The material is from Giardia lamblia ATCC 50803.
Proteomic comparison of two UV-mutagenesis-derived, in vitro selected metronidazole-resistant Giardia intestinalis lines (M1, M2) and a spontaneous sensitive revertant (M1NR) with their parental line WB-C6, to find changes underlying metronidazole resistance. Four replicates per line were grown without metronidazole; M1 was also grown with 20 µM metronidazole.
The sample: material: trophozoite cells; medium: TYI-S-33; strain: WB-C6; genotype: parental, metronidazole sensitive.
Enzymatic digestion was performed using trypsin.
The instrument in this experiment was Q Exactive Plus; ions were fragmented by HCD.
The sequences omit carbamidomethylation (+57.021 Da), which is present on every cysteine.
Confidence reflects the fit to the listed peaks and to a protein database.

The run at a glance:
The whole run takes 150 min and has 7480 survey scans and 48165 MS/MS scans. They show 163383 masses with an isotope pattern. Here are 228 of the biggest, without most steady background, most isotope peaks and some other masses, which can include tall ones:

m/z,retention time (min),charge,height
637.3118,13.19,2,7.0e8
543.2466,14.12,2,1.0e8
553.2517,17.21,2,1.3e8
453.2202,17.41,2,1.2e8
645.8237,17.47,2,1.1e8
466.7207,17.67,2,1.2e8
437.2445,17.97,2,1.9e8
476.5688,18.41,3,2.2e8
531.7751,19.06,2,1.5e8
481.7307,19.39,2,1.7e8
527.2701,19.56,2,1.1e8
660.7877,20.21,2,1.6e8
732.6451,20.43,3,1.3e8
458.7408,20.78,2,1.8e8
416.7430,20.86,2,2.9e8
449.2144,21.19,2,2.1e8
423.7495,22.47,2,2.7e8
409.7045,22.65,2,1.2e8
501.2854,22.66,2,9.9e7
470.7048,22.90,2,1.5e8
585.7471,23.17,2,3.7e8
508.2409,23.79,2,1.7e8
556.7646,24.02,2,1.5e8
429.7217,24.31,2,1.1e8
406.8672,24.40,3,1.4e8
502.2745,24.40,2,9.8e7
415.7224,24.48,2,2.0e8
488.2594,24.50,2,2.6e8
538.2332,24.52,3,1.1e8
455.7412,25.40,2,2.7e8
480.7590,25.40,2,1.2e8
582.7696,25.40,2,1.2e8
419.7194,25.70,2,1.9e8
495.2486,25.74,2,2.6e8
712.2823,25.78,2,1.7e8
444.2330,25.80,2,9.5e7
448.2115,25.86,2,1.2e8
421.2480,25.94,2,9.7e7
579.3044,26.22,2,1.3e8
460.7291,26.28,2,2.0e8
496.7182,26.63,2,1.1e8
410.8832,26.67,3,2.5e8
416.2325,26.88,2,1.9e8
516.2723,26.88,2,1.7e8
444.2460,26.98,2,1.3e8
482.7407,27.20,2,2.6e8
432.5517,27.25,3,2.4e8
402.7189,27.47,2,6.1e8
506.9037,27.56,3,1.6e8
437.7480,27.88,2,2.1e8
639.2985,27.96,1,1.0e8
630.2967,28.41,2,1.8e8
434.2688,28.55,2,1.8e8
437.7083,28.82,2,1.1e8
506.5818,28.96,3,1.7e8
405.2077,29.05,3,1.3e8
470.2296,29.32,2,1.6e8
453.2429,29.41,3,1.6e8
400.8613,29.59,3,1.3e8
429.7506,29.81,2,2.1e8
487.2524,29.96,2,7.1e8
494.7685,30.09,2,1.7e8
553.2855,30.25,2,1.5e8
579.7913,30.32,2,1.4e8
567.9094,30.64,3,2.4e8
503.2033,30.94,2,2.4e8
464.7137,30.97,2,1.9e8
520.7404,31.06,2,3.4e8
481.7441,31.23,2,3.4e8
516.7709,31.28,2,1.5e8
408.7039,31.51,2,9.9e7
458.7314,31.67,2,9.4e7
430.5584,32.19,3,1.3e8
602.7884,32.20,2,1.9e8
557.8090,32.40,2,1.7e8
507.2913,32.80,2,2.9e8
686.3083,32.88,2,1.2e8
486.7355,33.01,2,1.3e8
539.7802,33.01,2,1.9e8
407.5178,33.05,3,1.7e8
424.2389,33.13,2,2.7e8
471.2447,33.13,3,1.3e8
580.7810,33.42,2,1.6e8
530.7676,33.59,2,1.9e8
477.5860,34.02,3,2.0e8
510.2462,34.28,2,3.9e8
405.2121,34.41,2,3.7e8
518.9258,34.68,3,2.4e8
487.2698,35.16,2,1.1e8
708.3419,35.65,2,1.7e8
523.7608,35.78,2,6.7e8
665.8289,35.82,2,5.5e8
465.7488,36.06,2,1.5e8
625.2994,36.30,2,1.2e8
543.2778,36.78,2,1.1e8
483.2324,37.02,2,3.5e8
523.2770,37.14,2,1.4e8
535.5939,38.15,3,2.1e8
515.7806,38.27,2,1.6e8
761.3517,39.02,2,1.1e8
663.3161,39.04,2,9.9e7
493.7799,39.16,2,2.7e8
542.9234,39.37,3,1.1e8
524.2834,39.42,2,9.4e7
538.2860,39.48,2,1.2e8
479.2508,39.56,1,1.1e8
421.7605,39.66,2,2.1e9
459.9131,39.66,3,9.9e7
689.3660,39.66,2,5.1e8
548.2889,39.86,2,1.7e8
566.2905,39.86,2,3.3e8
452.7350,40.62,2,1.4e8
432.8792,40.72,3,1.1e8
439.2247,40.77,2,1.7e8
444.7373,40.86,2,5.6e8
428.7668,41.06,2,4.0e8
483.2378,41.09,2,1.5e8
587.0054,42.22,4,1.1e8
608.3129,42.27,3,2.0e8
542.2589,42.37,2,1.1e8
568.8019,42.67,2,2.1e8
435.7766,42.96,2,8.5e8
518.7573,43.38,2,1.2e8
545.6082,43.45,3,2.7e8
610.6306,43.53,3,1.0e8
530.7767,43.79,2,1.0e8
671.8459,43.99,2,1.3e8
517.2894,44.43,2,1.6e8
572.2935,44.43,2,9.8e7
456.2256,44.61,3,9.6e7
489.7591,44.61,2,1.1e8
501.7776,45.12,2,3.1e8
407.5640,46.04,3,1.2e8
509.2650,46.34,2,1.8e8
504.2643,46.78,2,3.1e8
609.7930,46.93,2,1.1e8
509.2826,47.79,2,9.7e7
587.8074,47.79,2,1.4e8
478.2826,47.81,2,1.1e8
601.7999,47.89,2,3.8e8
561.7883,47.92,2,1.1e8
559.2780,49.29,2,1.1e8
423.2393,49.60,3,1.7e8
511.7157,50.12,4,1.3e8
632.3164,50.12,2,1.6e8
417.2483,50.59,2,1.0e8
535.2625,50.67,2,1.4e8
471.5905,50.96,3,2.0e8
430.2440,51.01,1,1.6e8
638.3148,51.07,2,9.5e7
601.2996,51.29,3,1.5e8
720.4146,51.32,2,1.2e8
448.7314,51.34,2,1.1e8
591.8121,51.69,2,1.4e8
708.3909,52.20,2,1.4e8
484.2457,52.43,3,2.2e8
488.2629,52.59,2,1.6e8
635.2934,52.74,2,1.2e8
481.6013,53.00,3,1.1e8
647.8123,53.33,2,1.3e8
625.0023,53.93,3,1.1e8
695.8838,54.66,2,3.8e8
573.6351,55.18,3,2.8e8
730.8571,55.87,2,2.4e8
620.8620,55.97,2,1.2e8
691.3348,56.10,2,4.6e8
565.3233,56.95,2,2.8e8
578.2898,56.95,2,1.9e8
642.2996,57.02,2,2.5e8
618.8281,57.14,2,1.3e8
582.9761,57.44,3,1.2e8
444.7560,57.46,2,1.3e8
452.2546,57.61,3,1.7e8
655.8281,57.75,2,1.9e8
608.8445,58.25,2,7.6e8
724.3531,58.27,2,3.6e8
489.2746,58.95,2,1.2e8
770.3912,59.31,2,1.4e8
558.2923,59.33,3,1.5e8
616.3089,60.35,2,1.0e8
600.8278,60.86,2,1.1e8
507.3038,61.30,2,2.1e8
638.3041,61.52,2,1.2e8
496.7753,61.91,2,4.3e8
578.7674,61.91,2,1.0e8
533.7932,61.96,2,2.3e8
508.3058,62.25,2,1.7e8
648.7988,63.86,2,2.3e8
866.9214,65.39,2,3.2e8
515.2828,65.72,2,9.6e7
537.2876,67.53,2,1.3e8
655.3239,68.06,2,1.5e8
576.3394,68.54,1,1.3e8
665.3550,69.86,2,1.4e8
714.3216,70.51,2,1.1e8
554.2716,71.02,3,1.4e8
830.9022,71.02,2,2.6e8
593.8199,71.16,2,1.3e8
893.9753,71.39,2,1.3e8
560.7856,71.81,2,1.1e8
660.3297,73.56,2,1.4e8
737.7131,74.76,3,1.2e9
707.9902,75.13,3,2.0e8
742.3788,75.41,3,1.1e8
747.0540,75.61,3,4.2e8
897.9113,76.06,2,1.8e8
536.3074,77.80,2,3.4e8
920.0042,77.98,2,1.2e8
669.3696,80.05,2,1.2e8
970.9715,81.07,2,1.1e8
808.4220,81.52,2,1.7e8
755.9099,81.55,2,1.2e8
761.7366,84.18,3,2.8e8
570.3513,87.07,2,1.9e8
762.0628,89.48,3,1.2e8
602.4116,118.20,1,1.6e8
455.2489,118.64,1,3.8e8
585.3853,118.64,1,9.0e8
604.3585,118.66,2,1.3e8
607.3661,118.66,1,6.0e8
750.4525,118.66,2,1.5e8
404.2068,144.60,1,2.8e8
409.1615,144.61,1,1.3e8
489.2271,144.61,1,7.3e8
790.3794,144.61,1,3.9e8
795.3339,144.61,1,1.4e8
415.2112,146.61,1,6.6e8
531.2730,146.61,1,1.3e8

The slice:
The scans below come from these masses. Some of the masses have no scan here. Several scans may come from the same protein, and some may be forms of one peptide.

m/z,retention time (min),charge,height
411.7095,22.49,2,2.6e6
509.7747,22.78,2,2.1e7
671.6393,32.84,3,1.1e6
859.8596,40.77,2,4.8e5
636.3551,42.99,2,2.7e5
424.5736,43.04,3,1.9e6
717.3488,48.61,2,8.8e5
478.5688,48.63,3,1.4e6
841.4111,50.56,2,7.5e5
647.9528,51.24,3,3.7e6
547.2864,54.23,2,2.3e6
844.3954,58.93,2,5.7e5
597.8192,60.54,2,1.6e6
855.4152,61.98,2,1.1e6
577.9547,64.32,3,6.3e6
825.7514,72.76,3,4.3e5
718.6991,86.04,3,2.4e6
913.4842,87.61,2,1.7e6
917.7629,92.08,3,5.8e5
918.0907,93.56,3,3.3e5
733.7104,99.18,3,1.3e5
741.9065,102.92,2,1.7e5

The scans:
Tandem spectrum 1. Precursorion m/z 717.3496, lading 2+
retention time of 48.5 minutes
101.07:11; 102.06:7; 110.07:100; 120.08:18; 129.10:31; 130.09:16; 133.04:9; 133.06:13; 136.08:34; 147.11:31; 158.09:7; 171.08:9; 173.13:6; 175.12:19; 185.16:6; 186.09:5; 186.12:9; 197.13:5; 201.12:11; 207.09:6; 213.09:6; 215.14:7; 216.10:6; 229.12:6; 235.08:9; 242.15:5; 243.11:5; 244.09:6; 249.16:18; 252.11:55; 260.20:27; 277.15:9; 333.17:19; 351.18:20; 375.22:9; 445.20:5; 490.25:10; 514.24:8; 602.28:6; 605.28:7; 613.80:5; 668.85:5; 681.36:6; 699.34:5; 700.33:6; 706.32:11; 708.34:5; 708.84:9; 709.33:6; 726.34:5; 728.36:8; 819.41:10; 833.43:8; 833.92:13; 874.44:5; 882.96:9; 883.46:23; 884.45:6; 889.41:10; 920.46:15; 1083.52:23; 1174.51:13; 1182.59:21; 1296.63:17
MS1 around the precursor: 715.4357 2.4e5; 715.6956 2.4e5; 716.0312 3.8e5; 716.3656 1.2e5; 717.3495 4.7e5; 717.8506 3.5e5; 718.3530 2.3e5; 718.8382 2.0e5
Rank 1: HNVYTLTDDDLK
Match confidence: 99%
Next best: none
Protein: Metalloprotease, insulinase family (GL50803_0093551, A8BTG2)
What each peak is:
y1	147.11
y2	260.20
y3	375.22
y4	490.25
y5	605.28
y6	706.32
y7	819.41
y8	920.46
y9	1083.52
y10	1182.59
y11	1296.63
b2	252.11
b3	351.18
b4	514.24
b10	1174.51
y1-H2O	129.10
y1-NH3	130.09
b2-NH3	235.08
b3-H2O	333.17
parent-H2O(2+)	708.34
parent-NH3(2+)	708.84
internal-TL-H2O	197.13
internal-DL-CO	201.12
internal-TL	215.14
internal-DL	229.12
imm. H	110.07
imm. Y	136.08

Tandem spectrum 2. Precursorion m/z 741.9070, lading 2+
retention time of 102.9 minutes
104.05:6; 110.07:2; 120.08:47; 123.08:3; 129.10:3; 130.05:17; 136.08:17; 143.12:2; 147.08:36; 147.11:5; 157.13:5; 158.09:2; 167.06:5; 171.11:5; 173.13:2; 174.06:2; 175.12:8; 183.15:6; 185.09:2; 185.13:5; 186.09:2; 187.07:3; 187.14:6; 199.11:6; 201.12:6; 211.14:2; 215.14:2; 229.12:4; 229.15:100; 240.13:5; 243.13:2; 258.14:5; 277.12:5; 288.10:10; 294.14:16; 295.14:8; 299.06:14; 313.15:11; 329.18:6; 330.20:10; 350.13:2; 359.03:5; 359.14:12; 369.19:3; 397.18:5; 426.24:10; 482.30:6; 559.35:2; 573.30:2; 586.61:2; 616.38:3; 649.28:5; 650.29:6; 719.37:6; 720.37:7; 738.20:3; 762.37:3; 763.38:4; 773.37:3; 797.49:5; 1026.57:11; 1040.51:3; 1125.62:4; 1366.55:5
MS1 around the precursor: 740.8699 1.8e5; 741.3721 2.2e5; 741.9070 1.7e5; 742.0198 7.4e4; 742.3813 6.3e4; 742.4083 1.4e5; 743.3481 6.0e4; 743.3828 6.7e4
Rank 1: unassigned

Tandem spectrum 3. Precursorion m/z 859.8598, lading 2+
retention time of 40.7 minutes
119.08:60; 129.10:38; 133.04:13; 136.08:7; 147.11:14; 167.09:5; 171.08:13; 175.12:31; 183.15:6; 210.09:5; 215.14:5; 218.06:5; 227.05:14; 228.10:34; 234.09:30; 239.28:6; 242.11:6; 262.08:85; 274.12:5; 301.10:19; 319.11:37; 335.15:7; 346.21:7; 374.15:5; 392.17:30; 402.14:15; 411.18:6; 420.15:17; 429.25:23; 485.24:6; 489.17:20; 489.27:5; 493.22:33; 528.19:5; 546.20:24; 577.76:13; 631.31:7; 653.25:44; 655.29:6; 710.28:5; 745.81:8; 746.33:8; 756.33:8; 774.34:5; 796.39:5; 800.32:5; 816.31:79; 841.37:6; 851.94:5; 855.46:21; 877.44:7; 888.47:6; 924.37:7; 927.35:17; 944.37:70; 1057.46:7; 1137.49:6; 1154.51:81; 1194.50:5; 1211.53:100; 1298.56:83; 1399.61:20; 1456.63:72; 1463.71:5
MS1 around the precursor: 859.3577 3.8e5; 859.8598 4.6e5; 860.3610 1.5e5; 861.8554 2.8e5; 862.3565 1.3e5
Rank 1: TCGTSGPIQYCTGCR at M+1
Match confidence: 99%
Next best: none
Protein: High cysteine membrane protein (GL50803_0025238, A8BE67)
What each peak is:
y1	175.12
y2	335.15
y3	392.17
y4	493.22
y5	653.25
y6	816.31
y7	944.37
y8	1057.46
y9	1154.51
y9(2+)	577.76
y10	1211.53
y11	1298.56
y12	1399.61
y13	1456.63
b2	262.08
b3	319.11
b4	420.15
b8	774.34
y7-NH3	927.35
y9-NH3	1137.49
y10-NH3	1194.50
y14-NH3(2+)	800.32
b3-H2O	301.10
b4-H2O	402.14
b5-H2O	489.17
b6-H2O	546.20
b8-H2O	756.33
a2	234.09
internal-CG	218.06
internal-SGP	242.11
imm. C(cam)	133.04
imm. Y	136.08

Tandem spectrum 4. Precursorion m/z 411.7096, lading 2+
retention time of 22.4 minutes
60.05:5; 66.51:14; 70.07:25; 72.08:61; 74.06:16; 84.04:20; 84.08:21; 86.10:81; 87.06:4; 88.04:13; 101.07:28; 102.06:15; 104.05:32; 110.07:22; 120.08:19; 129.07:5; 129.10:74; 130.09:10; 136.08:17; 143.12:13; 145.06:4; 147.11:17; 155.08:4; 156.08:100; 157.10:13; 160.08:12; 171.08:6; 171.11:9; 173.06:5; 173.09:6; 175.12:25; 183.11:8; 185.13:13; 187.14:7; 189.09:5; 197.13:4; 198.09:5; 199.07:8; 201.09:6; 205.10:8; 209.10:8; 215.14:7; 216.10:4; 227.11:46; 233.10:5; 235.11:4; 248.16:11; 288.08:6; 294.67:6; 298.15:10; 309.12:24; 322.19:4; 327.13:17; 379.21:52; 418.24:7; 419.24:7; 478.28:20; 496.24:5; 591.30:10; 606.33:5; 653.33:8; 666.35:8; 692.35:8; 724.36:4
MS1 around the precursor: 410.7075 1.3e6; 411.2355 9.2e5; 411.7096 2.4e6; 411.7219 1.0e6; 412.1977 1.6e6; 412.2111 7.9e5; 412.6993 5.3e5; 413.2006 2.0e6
Rank 1: ESQVGFR
Match confidence: 99%
Next best: none
Protein: Metalloprotease, insulinase family (GL50803_0093551, A8BTG2)
What each peak is:
y1	175.12
y2	322.19
y3	379.21
y4	478.28
y5	606.33
b2-H2O	199.07
b3-H2O	327.13
a1	102.06
a2	189.09
imm. S	60.05
imm. V	72.08
imm. E-H2O	84.04
imm. Q	101.07
imm. F	120.08

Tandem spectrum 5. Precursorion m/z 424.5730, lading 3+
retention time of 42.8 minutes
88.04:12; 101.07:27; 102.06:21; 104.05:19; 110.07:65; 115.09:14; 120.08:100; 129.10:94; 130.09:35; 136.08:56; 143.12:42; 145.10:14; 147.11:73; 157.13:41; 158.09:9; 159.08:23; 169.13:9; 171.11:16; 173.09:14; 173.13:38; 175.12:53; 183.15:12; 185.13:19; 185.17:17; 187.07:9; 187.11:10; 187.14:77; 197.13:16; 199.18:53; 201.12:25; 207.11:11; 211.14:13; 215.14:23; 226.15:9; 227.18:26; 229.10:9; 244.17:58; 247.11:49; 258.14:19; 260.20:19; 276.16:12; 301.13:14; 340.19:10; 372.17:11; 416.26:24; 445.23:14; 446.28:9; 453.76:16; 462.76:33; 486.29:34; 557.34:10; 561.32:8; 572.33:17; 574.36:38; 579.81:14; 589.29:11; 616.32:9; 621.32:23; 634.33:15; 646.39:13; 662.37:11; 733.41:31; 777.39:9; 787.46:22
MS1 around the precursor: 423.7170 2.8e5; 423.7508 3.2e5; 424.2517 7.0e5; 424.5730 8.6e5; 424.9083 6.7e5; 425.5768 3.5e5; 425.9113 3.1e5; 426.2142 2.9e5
Rank 1: IAYHSTLPLEK
Match confidence: 99%
Next best: none
Protein: Metalloprotease, insulinase family (GL50803_0093551, A8BTG2)
What each peak is:
y1	147.11
y2	276.16
y4	486.29
y7	787.46
y8(2+)	462.76
y10(2+)	579.81
b2	185.13
y1-H2O	129.10
y1-NH3	130.09
y2-H2O	258.14
y8-H2O(2+)	453.76
a2	157.13
internal-PLE	340.19
internal-AYH	372.17
imm. E	102.06
imm. H	110.07
imm. Y	136.08

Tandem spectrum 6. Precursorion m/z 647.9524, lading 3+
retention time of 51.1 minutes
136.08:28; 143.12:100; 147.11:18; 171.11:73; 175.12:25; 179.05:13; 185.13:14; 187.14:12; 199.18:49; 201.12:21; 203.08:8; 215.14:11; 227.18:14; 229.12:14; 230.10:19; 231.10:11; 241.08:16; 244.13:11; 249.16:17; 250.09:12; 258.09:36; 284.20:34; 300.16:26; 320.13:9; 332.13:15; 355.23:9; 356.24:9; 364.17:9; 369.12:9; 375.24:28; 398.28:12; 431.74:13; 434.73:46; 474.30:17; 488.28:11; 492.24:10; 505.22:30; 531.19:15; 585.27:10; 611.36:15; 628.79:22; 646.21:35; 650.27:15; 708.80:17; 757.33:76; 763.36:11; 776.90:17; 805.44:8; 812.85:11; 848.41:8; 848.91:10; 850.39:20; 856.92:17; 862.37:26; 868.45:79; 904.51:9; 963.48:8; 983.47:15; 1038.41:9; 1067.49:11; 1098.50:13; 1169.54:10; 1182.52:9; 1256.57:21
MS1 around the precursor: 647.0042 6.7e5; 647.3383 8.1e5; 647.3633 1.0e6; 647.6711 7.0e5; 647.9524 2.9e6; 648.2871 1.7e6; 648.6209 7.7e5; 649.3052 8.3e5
Rank 1: GLEEPCSADDPCHVSLR
Match confidence: 99%
Next best: none
Protein: High cysteine membrane protein (GL50803_0025238, A8BE67)
What each peak is:
y1	175.12
y3	375.24
y4	474.30
y5	611.36
y7	868.45
y7(2+)	434.73
y8	983.47
y8(2+)	492.24
y9	1098.50
y10	1169.54
y10(2+)	585.27
y11	1256.57
y11(2+)	628.79
y12(2+)	708.80
y13(2+)	757.33
b2	171.11
b3	300.16
y14-H2O(2+)	812.85
a2	143.12
internal-SL	201.12
internal-PC-CO	230.10
internal-PC	258.09
internal-PCSAD	531.19
internal-PCSADD	646.21

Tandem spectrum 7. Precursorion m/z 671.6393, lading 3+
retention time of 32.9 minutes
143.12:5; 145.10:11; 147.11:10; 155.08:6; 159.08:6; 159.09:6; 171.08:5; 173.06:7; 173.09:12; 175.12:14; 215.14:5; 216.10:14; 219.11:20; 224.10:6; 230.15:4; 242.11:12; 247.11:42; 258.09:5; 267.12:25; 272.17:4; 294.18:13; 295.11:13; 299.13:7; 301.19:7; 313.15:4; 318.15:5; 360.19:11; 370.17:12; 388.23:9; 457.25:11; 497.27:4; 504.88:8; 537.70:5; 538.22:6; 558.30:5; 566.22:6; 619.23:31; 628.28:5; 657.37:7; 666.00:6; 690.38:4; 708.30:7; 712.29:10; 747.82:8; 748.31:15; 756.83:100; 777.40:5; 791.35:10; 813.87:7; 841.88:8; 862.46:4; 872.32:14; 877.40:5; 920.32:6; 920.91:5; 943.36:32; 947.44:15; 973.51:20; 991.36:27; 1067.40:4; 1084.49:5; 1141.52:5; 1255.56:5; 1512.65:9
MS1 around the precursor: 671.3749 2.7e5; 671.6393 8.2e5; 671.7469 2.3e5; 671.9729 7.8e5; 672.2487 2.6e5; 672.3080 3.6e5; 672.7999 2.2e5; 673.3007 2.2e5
Rank 1: ATSAGIPCNGHGVCQDNVR
Match confidence: 99%
Next best: none
Protein: High cysteine membrane protein (GL50803_0025238, A8BE67)
What each peak is:
y1	175.12
y3	388.23
y6	791.35
y8	947.44
y9	1084.49
y10	1141.52
y11	1255.56
y11(2+)	628.28
y12(2+)	708.30
y13	1512.65
y13(2+)	756.83
y15(2+)	841.88
y16(2+)	877.40
y17(2+)	920.91
b2	173.09
y13-H2O(2+)	747.82
y13-NH3(2+)	748.31
b2-H2O	155.08
b3-H2O	242.11
b4-H2O	313.15
b5-H2O	370.17
a2	145.10
internal-SAG	216.10
internal-PCNGH	566.22

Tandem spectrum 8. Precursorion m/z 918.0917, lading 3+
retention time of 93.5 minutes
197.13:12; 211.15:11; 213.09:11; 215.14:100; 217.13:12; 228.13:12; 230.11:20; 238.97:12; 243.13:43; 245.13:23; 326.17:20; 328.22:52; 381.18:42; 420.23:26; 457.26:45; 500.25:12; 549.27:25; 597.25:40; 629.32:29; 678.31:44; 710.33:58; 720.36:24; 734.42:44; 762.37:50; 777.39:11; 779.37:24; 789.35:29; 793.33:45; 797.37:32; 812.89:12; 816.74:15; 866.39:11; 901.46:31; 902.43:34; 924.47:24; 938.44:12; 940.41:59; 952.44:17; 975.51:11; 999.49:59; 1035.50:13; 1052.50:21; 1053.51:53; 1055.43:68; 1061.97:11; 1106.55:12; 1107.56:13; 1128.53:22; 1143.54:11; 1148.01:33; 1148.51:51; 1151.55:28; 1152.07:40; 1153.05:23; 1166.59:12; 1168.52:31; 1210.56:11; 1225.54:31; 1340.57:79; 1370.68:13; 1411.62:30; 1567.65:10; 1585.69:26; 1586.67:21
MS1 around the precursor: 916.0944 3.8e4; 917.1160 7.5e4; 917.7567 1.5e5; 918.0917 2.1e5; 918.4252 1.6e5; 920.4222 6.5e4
Rank 1: TLLEPPADSEISSAN[Deamidated]GLDFDEECIK at M+1
Match confidence: 90%
Next best: none
Protein: Metalloprotease, insulinase family (GL50803_0093551, A8BTG2)
What each peak is:
y3	420.23
y4	549.27
y5	678.31
y6	793.33
y7	940.41
y8	1055.43
y9	1168.52
y10	1225.54
y11	1340.57
y21(2+)	1148.01
b2	215.14
b3	328.22
b4	457.26
b9	924.47
b10	1053.51
b11	1166.59
y14-H2O	1567.65
b2-H2O	197.13
b10-H2O	1035.50
internal-LE	243.13
internal-PPAD	381.18
internal-PPADSE	597.25
y21(2+) M+1	1148.51

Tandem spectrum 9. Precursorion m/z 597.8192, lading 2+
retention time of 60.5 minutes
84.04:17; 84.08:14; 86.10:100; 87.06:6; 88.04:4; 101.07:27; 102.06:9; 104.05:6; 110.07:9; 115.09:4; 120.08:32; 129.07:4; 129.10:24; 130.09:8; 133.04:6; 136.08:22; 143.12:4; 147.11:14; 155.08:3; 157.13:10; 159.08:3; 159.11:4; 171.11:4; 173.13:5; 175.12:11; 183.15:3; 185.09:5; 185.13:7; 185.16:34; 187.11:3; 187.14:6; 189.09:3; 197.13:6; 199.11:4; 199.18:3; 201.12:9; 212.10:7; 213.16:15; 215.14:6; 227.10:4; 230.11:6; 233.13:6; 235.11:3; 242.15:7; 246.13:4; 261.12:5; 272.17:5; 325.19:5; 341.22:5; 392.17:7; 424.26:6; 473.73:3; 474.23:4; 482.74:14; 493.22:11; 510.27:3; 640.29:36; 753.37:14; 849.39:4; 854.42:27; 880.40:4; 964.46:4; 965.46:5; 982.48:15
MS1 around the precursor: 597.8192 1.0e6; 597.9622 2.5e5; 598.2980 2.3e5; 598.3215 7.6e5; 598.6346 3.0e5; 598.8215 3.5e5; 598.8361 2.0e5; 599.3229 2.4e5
Rank 1: VLQTIFTGCR
Match confidence: 99%
Next best: none
Protein: Amino acid transporter (GL50803_0011299, A8BMH0)
What each peak is:
y1	175.12
y3	392.17
y4	493.22
y5	640.29
y6	753.37
y7	854.42
y8	982.48
b2	213.16
b3	341.22
y8-H2O	964.46
y8-NH3	965.46
y8-H2O(2+)	482.74
b4-H2O	424.26
a2	185.16
internal-TG	159.08
internal-TI-CO	187.14
internal-TI-H2O	197.13
internal-QT-H2O	212.10
internal-TI	215.14
internal-QT	230.11
internal-LQ	242.15
imm. Q-NH3	84.04
imm. L/I	86.10
imm. Q	101.07
imm. F	120.08
imm. C(cam)	133.04

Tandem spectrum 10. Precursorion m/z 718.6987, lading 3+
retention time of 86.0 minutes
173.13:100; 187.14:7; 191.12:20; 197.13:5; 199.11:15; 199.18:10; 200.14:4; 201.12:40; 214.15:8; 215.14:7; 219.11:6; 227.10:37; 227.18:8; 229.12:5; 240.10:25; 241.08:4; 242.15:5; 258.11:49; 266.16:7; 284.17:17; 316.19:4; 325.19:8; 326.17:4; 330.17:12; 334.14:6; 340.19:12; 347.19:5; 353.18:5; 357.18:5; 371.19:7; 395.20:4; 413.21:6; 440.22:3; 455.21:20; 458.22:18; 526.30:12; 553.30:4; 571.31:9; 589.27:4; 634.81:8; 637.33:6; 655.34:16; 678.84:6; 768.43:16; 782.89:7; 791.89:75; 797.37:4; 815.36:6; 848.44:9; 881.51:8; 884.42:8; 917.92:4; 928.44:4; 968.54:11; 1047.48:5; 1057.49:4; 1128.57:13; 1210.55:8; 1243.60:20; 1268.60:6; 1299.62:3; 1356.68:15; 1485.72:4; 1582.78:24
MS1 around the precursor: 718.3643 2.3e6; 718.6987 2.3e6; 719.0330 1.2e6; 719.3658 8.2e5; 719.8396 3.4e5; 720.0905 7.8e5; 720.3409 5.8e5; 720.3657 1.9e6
Rank 1: TVEQIPEIDCSLIELEHK at M+1
Match confidence: 99%
Next best: none
Protein: Metalloprotease, insulinase family (GL50803_0093551, A8BTG2)
What each peak is:
y2	284.17
y3	413.21
y4	526.30
y5	655.34
y6	768.43
y7	881.51
y8	968.54
y9	1128.57
y10	1243.60
y11	1356.68
y11(2+)	678.84
y12	1485.72
y13	1582.78
y13(2+)	791.89
y14(2+)	848.44
b2	201.12
b3	330.17
b4	458.22
b5	571.31
y2-H2O	266.16
y3-H2O	395.20
y5-H2O	637.33
y13-H2O(2+)	782.89
b4-H2O	440.22
b5-H2O	553.30
a2	173.13
internal-PE-CO	199.11
internal-LI-CO	199.18
internal-QI-CO	214.15
internal-PE	227.10
internal-LI	227.18
internal-VE	229.12
internal-EQ-H2O	240.10
internal-QI	242.15
internal-EQ	258.11
internal-IPE	340.19
internal-EQI-H2O	353.18
internal-VEQ	357.18
internal-EQI	371.19
internal-PEID	455.21

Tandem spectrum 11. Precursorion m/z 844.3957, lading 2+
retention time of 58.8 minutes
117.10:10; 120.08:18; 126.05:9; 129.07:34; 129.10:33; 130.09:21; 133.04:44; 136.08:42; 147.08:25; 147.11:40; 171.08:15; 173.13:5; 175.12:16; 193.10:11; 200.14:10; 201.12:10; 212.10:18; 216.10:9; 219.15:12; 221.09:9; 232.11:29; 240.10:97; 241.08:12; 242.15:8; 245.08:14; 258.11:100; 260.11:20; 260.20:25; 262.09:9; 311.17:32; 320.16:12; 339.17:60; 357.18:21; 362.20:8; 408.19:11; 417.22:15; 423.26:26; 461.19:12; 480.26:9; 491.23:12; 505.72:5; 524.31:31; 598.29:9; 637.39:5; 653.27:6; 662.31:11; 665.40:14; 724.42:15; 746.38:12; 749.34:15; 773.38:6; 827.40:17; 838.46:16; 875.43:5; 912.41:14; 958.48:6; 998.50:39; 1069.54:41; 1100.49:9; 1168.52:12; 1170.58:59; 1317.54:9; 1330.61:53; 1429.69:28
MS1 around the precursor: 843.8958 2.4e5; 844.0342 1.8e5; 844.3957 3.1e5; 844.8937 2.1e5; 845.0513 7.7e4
Rank 1: EQVCTACNSLTYLK at M+1
Match confidence: 99%
Next best: none
Protein: High cysteine membrane protein (GL50803_0025238, A8BE67)
What each peak is:
y1	147.11
y2	260.20
y3	423.26
y4	524.31
y5	637.39
y6	724.42
y7	838.46
y8	998.50
y9	1069.54
y10	1170.58
y11	1330.61
y12	1429.69
b2	258.11
b3	357.18
y1-H2O	129.10
y1-NH3	130.09
b2-H2O	240.10
b2-NH3	241.08
b3-H2O	339.17
internal-SL-CO	173.13
internal-SL	201.12
internal-VC-CO	232.11
internal-VC	260.11
internal-CT	262.09
imm. C(cam)	133.04
imm. Y	136.08

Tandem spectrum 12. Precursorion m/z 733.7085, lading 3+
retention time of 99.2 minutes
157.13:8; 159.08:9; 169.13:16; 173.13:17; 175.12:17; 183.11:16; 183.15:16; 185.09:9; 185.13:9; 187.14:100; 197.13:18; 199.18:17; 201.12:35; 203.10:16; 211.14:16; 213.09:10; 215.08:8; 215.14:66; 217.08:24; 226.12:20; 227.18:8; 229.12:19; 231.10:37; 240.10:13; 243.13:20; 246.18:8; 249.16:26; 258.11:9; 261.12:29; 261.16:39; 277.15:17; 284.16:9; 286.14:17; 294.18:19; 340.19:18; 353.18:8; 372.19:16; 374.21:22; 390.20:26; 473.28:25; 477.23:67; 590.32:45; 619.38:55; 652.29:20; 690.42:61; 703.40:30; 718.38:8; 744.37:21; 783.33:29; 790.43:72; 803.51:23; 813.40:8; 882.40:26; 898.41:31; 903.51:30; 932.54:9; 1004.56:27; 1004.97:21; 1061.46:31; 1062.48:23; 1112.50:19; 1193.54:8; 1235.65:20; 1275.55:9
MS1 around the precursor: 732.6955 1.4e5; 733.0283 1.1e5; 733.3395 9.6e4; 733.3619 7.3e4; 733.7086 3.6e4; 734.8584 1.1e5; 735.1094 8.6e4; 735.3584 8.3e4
Rank 1: YLQPLESMSSEELAPYIVK at M+2
Match confidence: 90%
Next best: none
Protein: Metalloprotease, insulinase family (GL50803_0093551, A8BTG2)
What each peak is:
y2	246.18
y5	619.38
y6	690.42
y7	803.51
y8	932.54
y11	1235.65
b2	277.15
b7-H2O	813.40
a2	249.16

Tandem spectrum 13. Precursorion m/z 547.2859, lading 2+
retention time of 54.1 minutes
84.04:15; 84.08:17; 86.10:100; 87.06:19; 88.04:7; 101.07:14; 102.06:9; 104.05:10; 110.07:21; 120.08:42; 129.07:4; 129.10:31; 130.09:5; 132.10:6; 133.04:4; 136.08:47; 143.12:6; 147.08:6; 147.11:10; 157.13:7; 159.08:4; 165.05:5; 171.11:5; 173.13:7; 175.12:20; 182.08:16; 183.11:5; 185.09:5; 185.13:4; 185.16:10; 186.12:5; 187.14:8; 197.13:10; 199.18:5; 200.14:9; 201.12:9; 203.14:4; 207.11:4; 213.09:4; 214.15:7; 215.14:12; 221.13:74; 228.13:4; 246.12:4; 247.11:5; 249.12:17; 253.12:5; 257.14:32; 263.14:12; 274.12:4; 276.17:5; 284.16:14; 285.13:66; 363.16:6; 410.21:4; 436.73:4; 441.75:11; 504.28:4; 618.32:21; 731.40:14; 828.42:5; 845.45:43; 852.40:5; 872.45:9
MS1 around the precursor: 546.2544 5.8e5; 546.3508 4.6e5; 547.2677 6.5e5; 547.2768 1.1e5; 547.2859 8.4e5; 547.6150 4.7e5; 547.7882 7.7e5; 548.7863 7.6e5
Rank 1: TFNINEVTR
Match confidence: 99%
Next best: none
Protein: Metalloprotease, insulinase family (GL50803_0093551, A8BTG2)
What each peak is:
y1	175.12
y2	276.17
y4	504.28
y5	618.32
y6	731.40
y7	845.45
b2	249.12
b3	363.16
y7-NH3	828.42
a2	221.13
imm. E-H2O	84.04
imm. L/I	86.10
imm. N	87.06
imm. E	102.06
imm. F	120.08

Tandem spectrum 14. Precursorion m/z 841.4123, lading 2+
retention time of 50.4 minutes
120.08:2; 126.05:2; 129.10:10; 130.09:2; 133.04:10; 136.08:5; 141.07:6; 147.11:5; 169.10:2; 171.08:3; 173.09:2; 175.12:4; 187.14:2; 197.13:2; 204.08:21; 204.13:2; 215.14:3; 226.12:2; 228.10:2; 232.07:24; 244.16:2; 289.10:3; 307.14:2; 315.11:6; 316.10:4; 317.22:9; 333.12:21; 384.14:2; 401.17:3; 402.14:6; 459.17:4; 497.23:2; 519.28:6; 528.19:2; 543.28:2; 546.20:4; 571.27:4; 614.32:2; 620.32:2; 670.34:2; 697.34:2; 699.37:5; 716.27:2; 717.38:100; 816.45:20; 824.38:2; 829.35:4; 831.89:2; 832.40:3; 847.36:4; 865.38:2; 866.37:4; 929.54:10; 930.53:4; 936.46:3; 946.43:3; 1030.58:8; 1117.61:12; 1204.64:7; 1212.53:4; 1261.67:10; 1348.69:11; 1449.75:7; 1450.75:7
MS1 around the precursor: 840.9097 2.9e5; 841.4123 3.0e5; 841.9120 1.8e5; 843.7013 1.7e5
Rank 1: CATSGSSTLVPTSDGLK at M+1
Match confidence: 99%
Next best: none
Protein: High cysteine membrane protein (GL50803_0025238, A8BE67)
What each peak is:
y1	147.11
y3	317.22
y5	519.28
y6	620.32
y7	717.38
y8	816.45
y10	1030.58
y11	1117.61
y12	1204.64
y13	1261.67
y14	1348.69
y15	1449.75
b2	232.07
b3	333.12
b9	865.38
y1-H2O	129.10
y1-NH3	130.09
y7-H2O	699.37
b3-H2O	315.11
b4-H2O	402.14
b5-H2O	459.17
b6-H2O	546.20
b9-H2O	847.36
b10-H2O	946.43
a1	133.04
a2	204.08
parent-NH3(2+)	832.40
internal-AT	173.09
internal-TL-CO	187.14
internal-VP	197.13
internal-TL	215.14
internal-PTSD	401.17
internal-PTSDGL	571.27
y15 M+1	1450.75

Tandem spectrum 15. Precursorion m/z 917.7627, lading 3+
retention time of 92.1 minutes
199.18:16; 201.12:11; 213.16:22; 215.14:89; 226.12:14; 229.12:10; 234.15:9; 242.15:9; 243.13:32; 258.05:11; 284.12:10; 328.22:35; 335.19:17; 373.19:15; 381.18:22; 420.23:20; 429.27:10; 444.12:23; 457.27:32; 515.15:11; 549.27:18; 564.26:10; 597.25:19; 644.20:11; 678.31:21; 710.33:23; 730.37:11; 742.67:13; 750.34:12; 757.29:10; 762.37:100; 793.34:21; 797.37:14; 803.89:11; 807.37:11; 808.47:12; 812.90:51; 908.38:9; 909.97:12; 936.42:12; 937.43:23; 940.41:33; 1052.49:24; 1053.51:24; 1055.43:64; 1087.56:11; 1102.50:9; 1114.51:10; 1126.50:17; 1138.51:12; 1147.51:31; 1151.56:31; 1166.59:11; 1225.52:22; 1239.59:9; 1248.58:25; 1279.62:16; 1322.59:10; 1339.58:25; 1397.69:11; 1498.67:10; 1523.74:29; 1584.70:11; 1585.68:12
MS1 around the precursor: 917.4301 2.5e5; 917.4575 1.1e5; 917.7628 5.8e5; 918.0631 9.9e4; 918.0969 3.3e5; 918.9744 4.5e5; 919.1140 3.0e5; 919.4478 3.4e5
Rank 1: TLLEPPADSEISSANGLDFDEECIK at M+1
Match confidence: 99%
Next best: none
Protein: Metalloprotease, insulinase family (GL50803_0093551, A8BTG2)
What each peak is:
y3	420.23
y4	549.27
y5	678.31
y6	793.34
y7	940.41
y8	1055.43
y10	1225.52
y11	1339.58
y14	1584.70
y21(2+)	1147.51
b2	215.14
b3	328.22
b4	457.27
b10	1053.51
b11	1166.59
y21-H2O(2+)	1138.51
a4	429.27
internal-PAD	284.12
internal-PPAD	381.18
internal-PPADSE	597.25

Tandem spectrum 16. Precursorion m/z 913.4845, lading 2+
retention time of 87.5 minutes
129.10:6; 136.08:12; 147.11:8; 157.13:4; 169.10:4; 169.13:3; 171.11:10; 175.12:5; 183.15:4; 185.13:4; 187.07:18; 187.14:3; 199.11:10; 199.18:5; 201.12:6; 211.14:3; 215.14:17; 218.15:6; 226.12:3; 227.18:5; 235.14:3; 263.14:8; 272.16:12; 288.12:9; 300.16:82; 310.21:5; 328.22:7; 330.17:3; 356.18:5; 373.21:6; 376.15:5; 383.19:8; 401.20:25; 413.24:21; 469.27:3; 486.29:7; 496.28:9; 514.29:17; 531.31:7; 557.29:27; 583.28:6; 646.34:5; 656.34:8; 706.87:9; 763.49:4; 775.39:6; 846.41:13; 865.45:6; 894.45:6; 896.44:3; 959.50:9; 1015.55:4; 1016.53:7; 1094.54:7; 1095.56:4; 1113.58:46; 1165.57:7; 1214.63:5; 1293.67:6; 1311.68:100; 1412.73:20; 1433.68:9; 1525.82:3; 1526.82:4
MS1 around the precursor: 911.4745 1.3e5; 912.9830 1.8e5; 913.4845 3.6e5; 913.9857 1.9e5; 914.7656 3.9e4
Rank 1: DAILTPTPGLAEDIAEAK at M+1
Match confidence: 99%
Next best: none
Protein: Metalloprotease, insulinase family (GL50803_0093551, A8BTG2)
What each peak is:
y1	147.11
y2	218.15
y5	531.31
y6	646.34
y7	775.39
y10	1016.53
y11	1113.58
y11(2+)	557.29
y12	1214.63
y13	1311.68
y13(2+)	656.34
y14	1412.73
y14(2+)	706.87
y15	1525.82
b2	187.07
b3	300.16
b4	413.24
b5	514.29
y1-H2O	129.10
y2-NH3	201.12
y3-NH3	330.17
y4-NH3	401.20
y13-H2O	1293.67
b5-H2O	496.28
a3	272.16
a5	486.29
internal-AI-CO	157.13
internal-GL	171.11
internal-AI	185.13
internal-LT-CO	187.14
internal-TP	199.11
internal-IL-CO	199.18
internal-LT	215.14
internal-IL	227.18
internal-ILT-H2O	310.21
internal-ILT	328.22
internal-PGLAED	583.28
y15 M+1	1526.82

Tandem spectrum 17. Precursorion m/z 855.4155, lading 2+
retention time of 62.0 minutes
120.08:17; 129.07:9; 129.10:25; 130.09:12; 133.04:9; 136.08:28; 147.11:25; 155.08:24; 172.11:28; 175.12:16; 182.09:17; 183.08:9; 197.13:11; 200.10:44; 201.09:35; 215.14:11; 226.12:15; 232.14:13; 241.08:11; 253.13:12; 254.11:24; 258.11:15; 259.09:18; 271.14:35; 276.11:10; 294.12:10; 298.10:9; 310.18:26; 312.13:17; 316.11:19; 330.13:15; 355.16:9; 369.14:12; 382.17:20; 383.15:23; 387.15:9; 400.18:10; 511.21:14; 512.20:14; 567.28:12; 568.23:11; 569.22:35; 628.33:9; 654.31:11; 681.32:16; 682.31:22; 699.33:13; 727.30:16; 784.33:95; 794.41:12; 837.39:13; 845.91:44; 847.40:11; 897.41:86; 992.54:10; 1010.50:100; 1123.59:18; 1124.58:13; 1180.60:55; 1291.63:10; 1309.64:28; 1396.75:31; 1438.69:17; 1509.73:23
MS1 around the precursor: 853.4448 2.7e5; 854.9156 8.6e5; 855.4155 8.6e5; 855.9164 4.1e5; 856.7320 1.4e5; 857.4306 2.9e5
Rank 1: QAAEEGIILGCQEYK at M+1
Match confidence: 99%
Next best: none
Protein: Metalloprotease, insulinase family (GL50803_0093551, A8BTG2)
What each peak is:
y1	147.11
y2	310.18
y4	567.28
y6	784.33
y7	897.41
y8	1010.50
y9	1123.59
y10	1180.60
y11	1309.64
y12	1438.69
y13	1509.73
b2	200.10
b3	271.14
b4	400.18
b7	699.33
y1-H2O	129.10
y1-NH3	130.09
y11-H2O	1291.63
b2-H2O	182.09
b2-NH3	183.08
b3-H2O	253.13
b3-NH3	254.11
b4-H2O	382.17
b4-NH3	383.15
b5-H2O	511.21
b5-NH3	512.20
b6-H2O	568.23
b6-NH3	569.22
b7-H2O	681.32
b7-NH3	682.31
b8-H2O	794.41
a2	172.11
parent-H2O(2+)	845.91
internal-AE	201.09
internal-EE-H2O	241.08
internal-QE	258.11
internal-EE	259.09
internal-EEG-H2O	298.10
internal-EEG	316.11
internal-AEE	330.13
internal-AEEG	387.15
imm. C(cam)	133.04
imm. Y	136.08

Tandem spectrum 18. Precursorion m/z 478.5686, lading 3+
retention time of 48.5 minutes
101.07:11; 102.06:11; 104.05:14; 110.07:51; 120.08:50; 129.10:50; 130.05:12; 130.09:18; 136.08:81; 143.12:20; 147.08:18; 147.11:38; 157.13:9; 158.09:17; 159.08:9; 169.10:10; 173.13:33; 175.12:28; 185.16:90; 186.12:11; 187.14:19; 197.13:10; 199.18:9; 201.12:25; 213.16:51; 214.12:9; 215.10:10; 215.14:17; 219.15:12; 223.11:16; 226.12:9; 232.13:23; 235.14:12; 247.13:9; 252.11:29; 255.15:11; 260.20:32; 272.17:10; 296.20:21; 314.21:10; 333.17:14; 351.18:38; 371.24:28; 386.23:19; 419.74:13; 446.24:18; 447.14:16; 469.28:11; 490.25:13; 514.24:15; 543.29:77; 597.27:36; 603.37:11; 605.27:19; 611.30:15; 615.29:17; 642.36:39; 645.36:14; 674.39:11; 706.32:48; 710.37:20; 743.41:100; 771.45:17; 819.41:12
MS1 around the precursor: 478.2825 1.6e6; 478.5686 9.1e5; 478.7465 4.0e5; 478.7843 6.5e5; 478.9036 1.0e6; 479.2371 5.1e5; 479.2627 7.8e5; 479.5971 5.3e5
The same neutral mass as scan 1, in a different charge state and at about the same time. The peaks in common include scan 1's b3, b4, y1, y2, y4, y5, y6 and y7.
Rank 1: HNVYTLTDDDLK
Match confidence: 99%
Next best: none
Protein: Metalloprotease, insulinase family (GL50803_0093551, A8BTG2)
What each peak is:
y1	147.11
y2	260.20
y4	490.25
y5	605.27
y6	706.32
y7	819.41
b2	252.11
b3	351.18
b4	514.24
b5	615.29
y1-H2O	129.10
y1-NH3	130.09
b3-H2O	333.17
b5-H2O	597.27
b6-H2O	710.37
internal-TDDD	447.14
imm. H	110.07
imm. Y	136.08
Probably mixed in: VLTVGDVPR [z=2] - y1 175.12, b2 213.16, y2 272.17, b3 314.21, y3 371.24, y5 543.29, y6 642.36, y7 743.41

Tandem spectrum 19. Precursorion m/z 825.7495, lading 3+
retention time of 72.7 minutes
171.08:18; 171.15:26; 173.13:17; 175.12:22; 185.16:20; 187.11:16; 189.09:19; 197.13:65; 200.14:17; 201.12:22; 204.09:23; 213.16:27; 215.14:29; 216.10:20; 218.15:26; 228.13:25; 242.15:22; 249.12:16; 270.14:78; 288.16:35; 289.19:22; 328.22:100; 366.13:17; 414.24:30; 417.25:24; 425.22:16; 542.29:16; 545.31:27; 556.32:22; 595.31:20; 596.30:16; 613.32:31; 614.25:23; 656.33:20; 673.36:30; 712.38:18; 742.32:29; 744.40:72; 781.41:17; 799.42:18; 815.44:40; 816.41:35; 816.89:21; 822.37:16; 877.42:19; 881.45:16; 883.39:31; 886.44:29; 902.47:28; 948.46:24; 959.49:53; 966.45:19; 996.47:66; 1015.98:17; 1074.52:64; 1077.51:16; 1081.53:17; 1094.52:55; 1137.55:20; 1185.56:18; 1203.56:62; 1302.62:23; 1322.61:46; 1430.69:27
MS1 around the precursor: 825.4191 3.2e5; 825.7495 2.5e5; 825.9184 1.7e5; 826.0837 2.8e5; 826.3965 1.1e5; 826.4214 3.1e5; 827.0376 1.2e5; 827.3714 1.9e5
Rank 1: STVLTEVSVQGAVEDGSAAQQQAAK at M+1
Match confidence: 98%
Next best: none
Protein: Amino acid transporter (GL50803_0011299, A8BMH0)
What each peak is:
y2	218.15
y3	289.19
y4	417.25
y5	545.31
y6	673.36
y7	744.40
y8	815.44
y9	902.47
y10	959.49
y11	1074.52
y12	1203.56
y13	1302.62
y15	1430.69
b2	189.09
b3	288.16
y2-H2O	200.14
y2-NH3	201.12
y12-H2O	1185.56
b2-H2O	171.08
b3-H2O	270.14
b6-H2O	613.32
b7-H2O	712.38
b8-H2O	799.42
internal-VL-CO	185.16
internal-VS	187.11
internal-LT-H2O	197.13
internal-VL	213.16
internal-LT	215.14
internal-GSA	216.10
internal-VQ	228.13
internal-VSVQ	414.24

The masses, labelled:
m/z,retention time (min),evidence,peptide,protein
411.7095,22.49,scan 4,ESQVGFR,"Metalloprotease, insulinase family (A8BTG2)"
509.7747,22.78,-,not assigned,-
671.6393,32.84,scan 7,ATSAGIPCNGHGVCQDNVR,High cysteine membrane protein (A8BE67)
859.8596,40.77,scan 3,TCGTSGPIQYCTGCR at M+1,High cysteine membrane protein (A8BE67)
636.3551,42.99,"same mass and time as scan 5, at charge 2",IAYHSTLPLEK,"Metalloprotease, insulinase family (A8BTG2)"
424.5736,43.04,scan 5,IAYHSTLPLEK,"Metalloprotease, insulinase family (A8BTG2)"
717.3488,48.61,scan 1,HNVYTLTDDDLK,"Metalloprotease, insulinase family (A8BTG2)"
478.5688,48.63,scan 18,HNVYTLTDDDLK,"Metalloprotease, insulinase family (A8BTG2)"
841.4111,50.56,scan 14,CATSGSSTLVPTSDGLK at M+1,High cysteine membrane protein (A8BE67)
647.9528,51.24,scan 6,GLEEPCSADDPCHVSLR,High cysteine membrane protein (A8BE67)
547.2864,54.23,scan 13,TFNINEVTR,"Metalloprotease, insulinase family (A8BTG2)"
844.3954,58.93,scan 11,EQVCTACNSLTYLK at M+1,High cysteine membrane protein (A8BE67)
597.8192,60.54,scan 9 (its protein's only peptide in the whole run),VLQTIFTGCR,Amino acid transporter (A8BMH0) (rests on one peptide)
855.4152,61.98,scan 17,QAAEEGIILGCQEYK at M+1,"Metalloprotease, insulinase family (A8BTG2)"
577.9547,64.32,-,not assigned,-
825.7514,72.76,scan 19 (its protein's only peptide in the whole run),STVLTEVSVQGAVEDGSAAQQQAAK at M+1,Amino acid transporter (A8BMH0) (rests on one peptide)
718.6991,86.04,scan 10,TVEQIPEIDCSLIELEHK at M+1,"Metalloprotease, insulinase family (A8BTG2)"
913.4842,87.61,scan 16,DAILTPTPGLAEDIAEAK at M+1,"Metalloprotease, insulinase family (A8BTG2)"
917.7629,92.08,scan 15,TLLEPPADSEISSANGLDFDEECIK at M+1,"Metalloprotease, insulinase family (A8BTG2)"
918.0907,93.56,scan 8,TLLEPPADSEISSAN[Deamidated]GLDFDEECIK at M+1,"Metalloprotease, insulinase family (A8BTG2)"
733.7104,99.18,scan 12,YLQPLESMSSEELAPYIVK at M+2,"Metalloprotease, insulinase family (A8BTG2)"
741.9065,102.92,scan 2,not assigned,-

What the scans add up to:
- Scans 1, 4, 5, 8, 10, 12, 13, 15, 16, 17 and 18: 9 peptides of Metalloprotease, insulinase family (GL50803_0093551, A8BTG2). These scans cover residues 17-34, 231-241, 250-268, 295-301, 311-319, 497-514, 777-813 and 1118-1132 of its 1133 residues.
- Scans 3, 6, 7, 11 and 14: 5 peptides of High cysteine membrane protein (GL50803_0025238, A8BE67). These scans cover residues 76-92, 177-205, 214-230 and 601-619 of its 685 residues.
- Scans 9 and 19: 2 peptides of Amino acid transporter (GL50803_0011299, A8BMH0). These scans cover residues 10-34 and 268-277 of its 589 residues.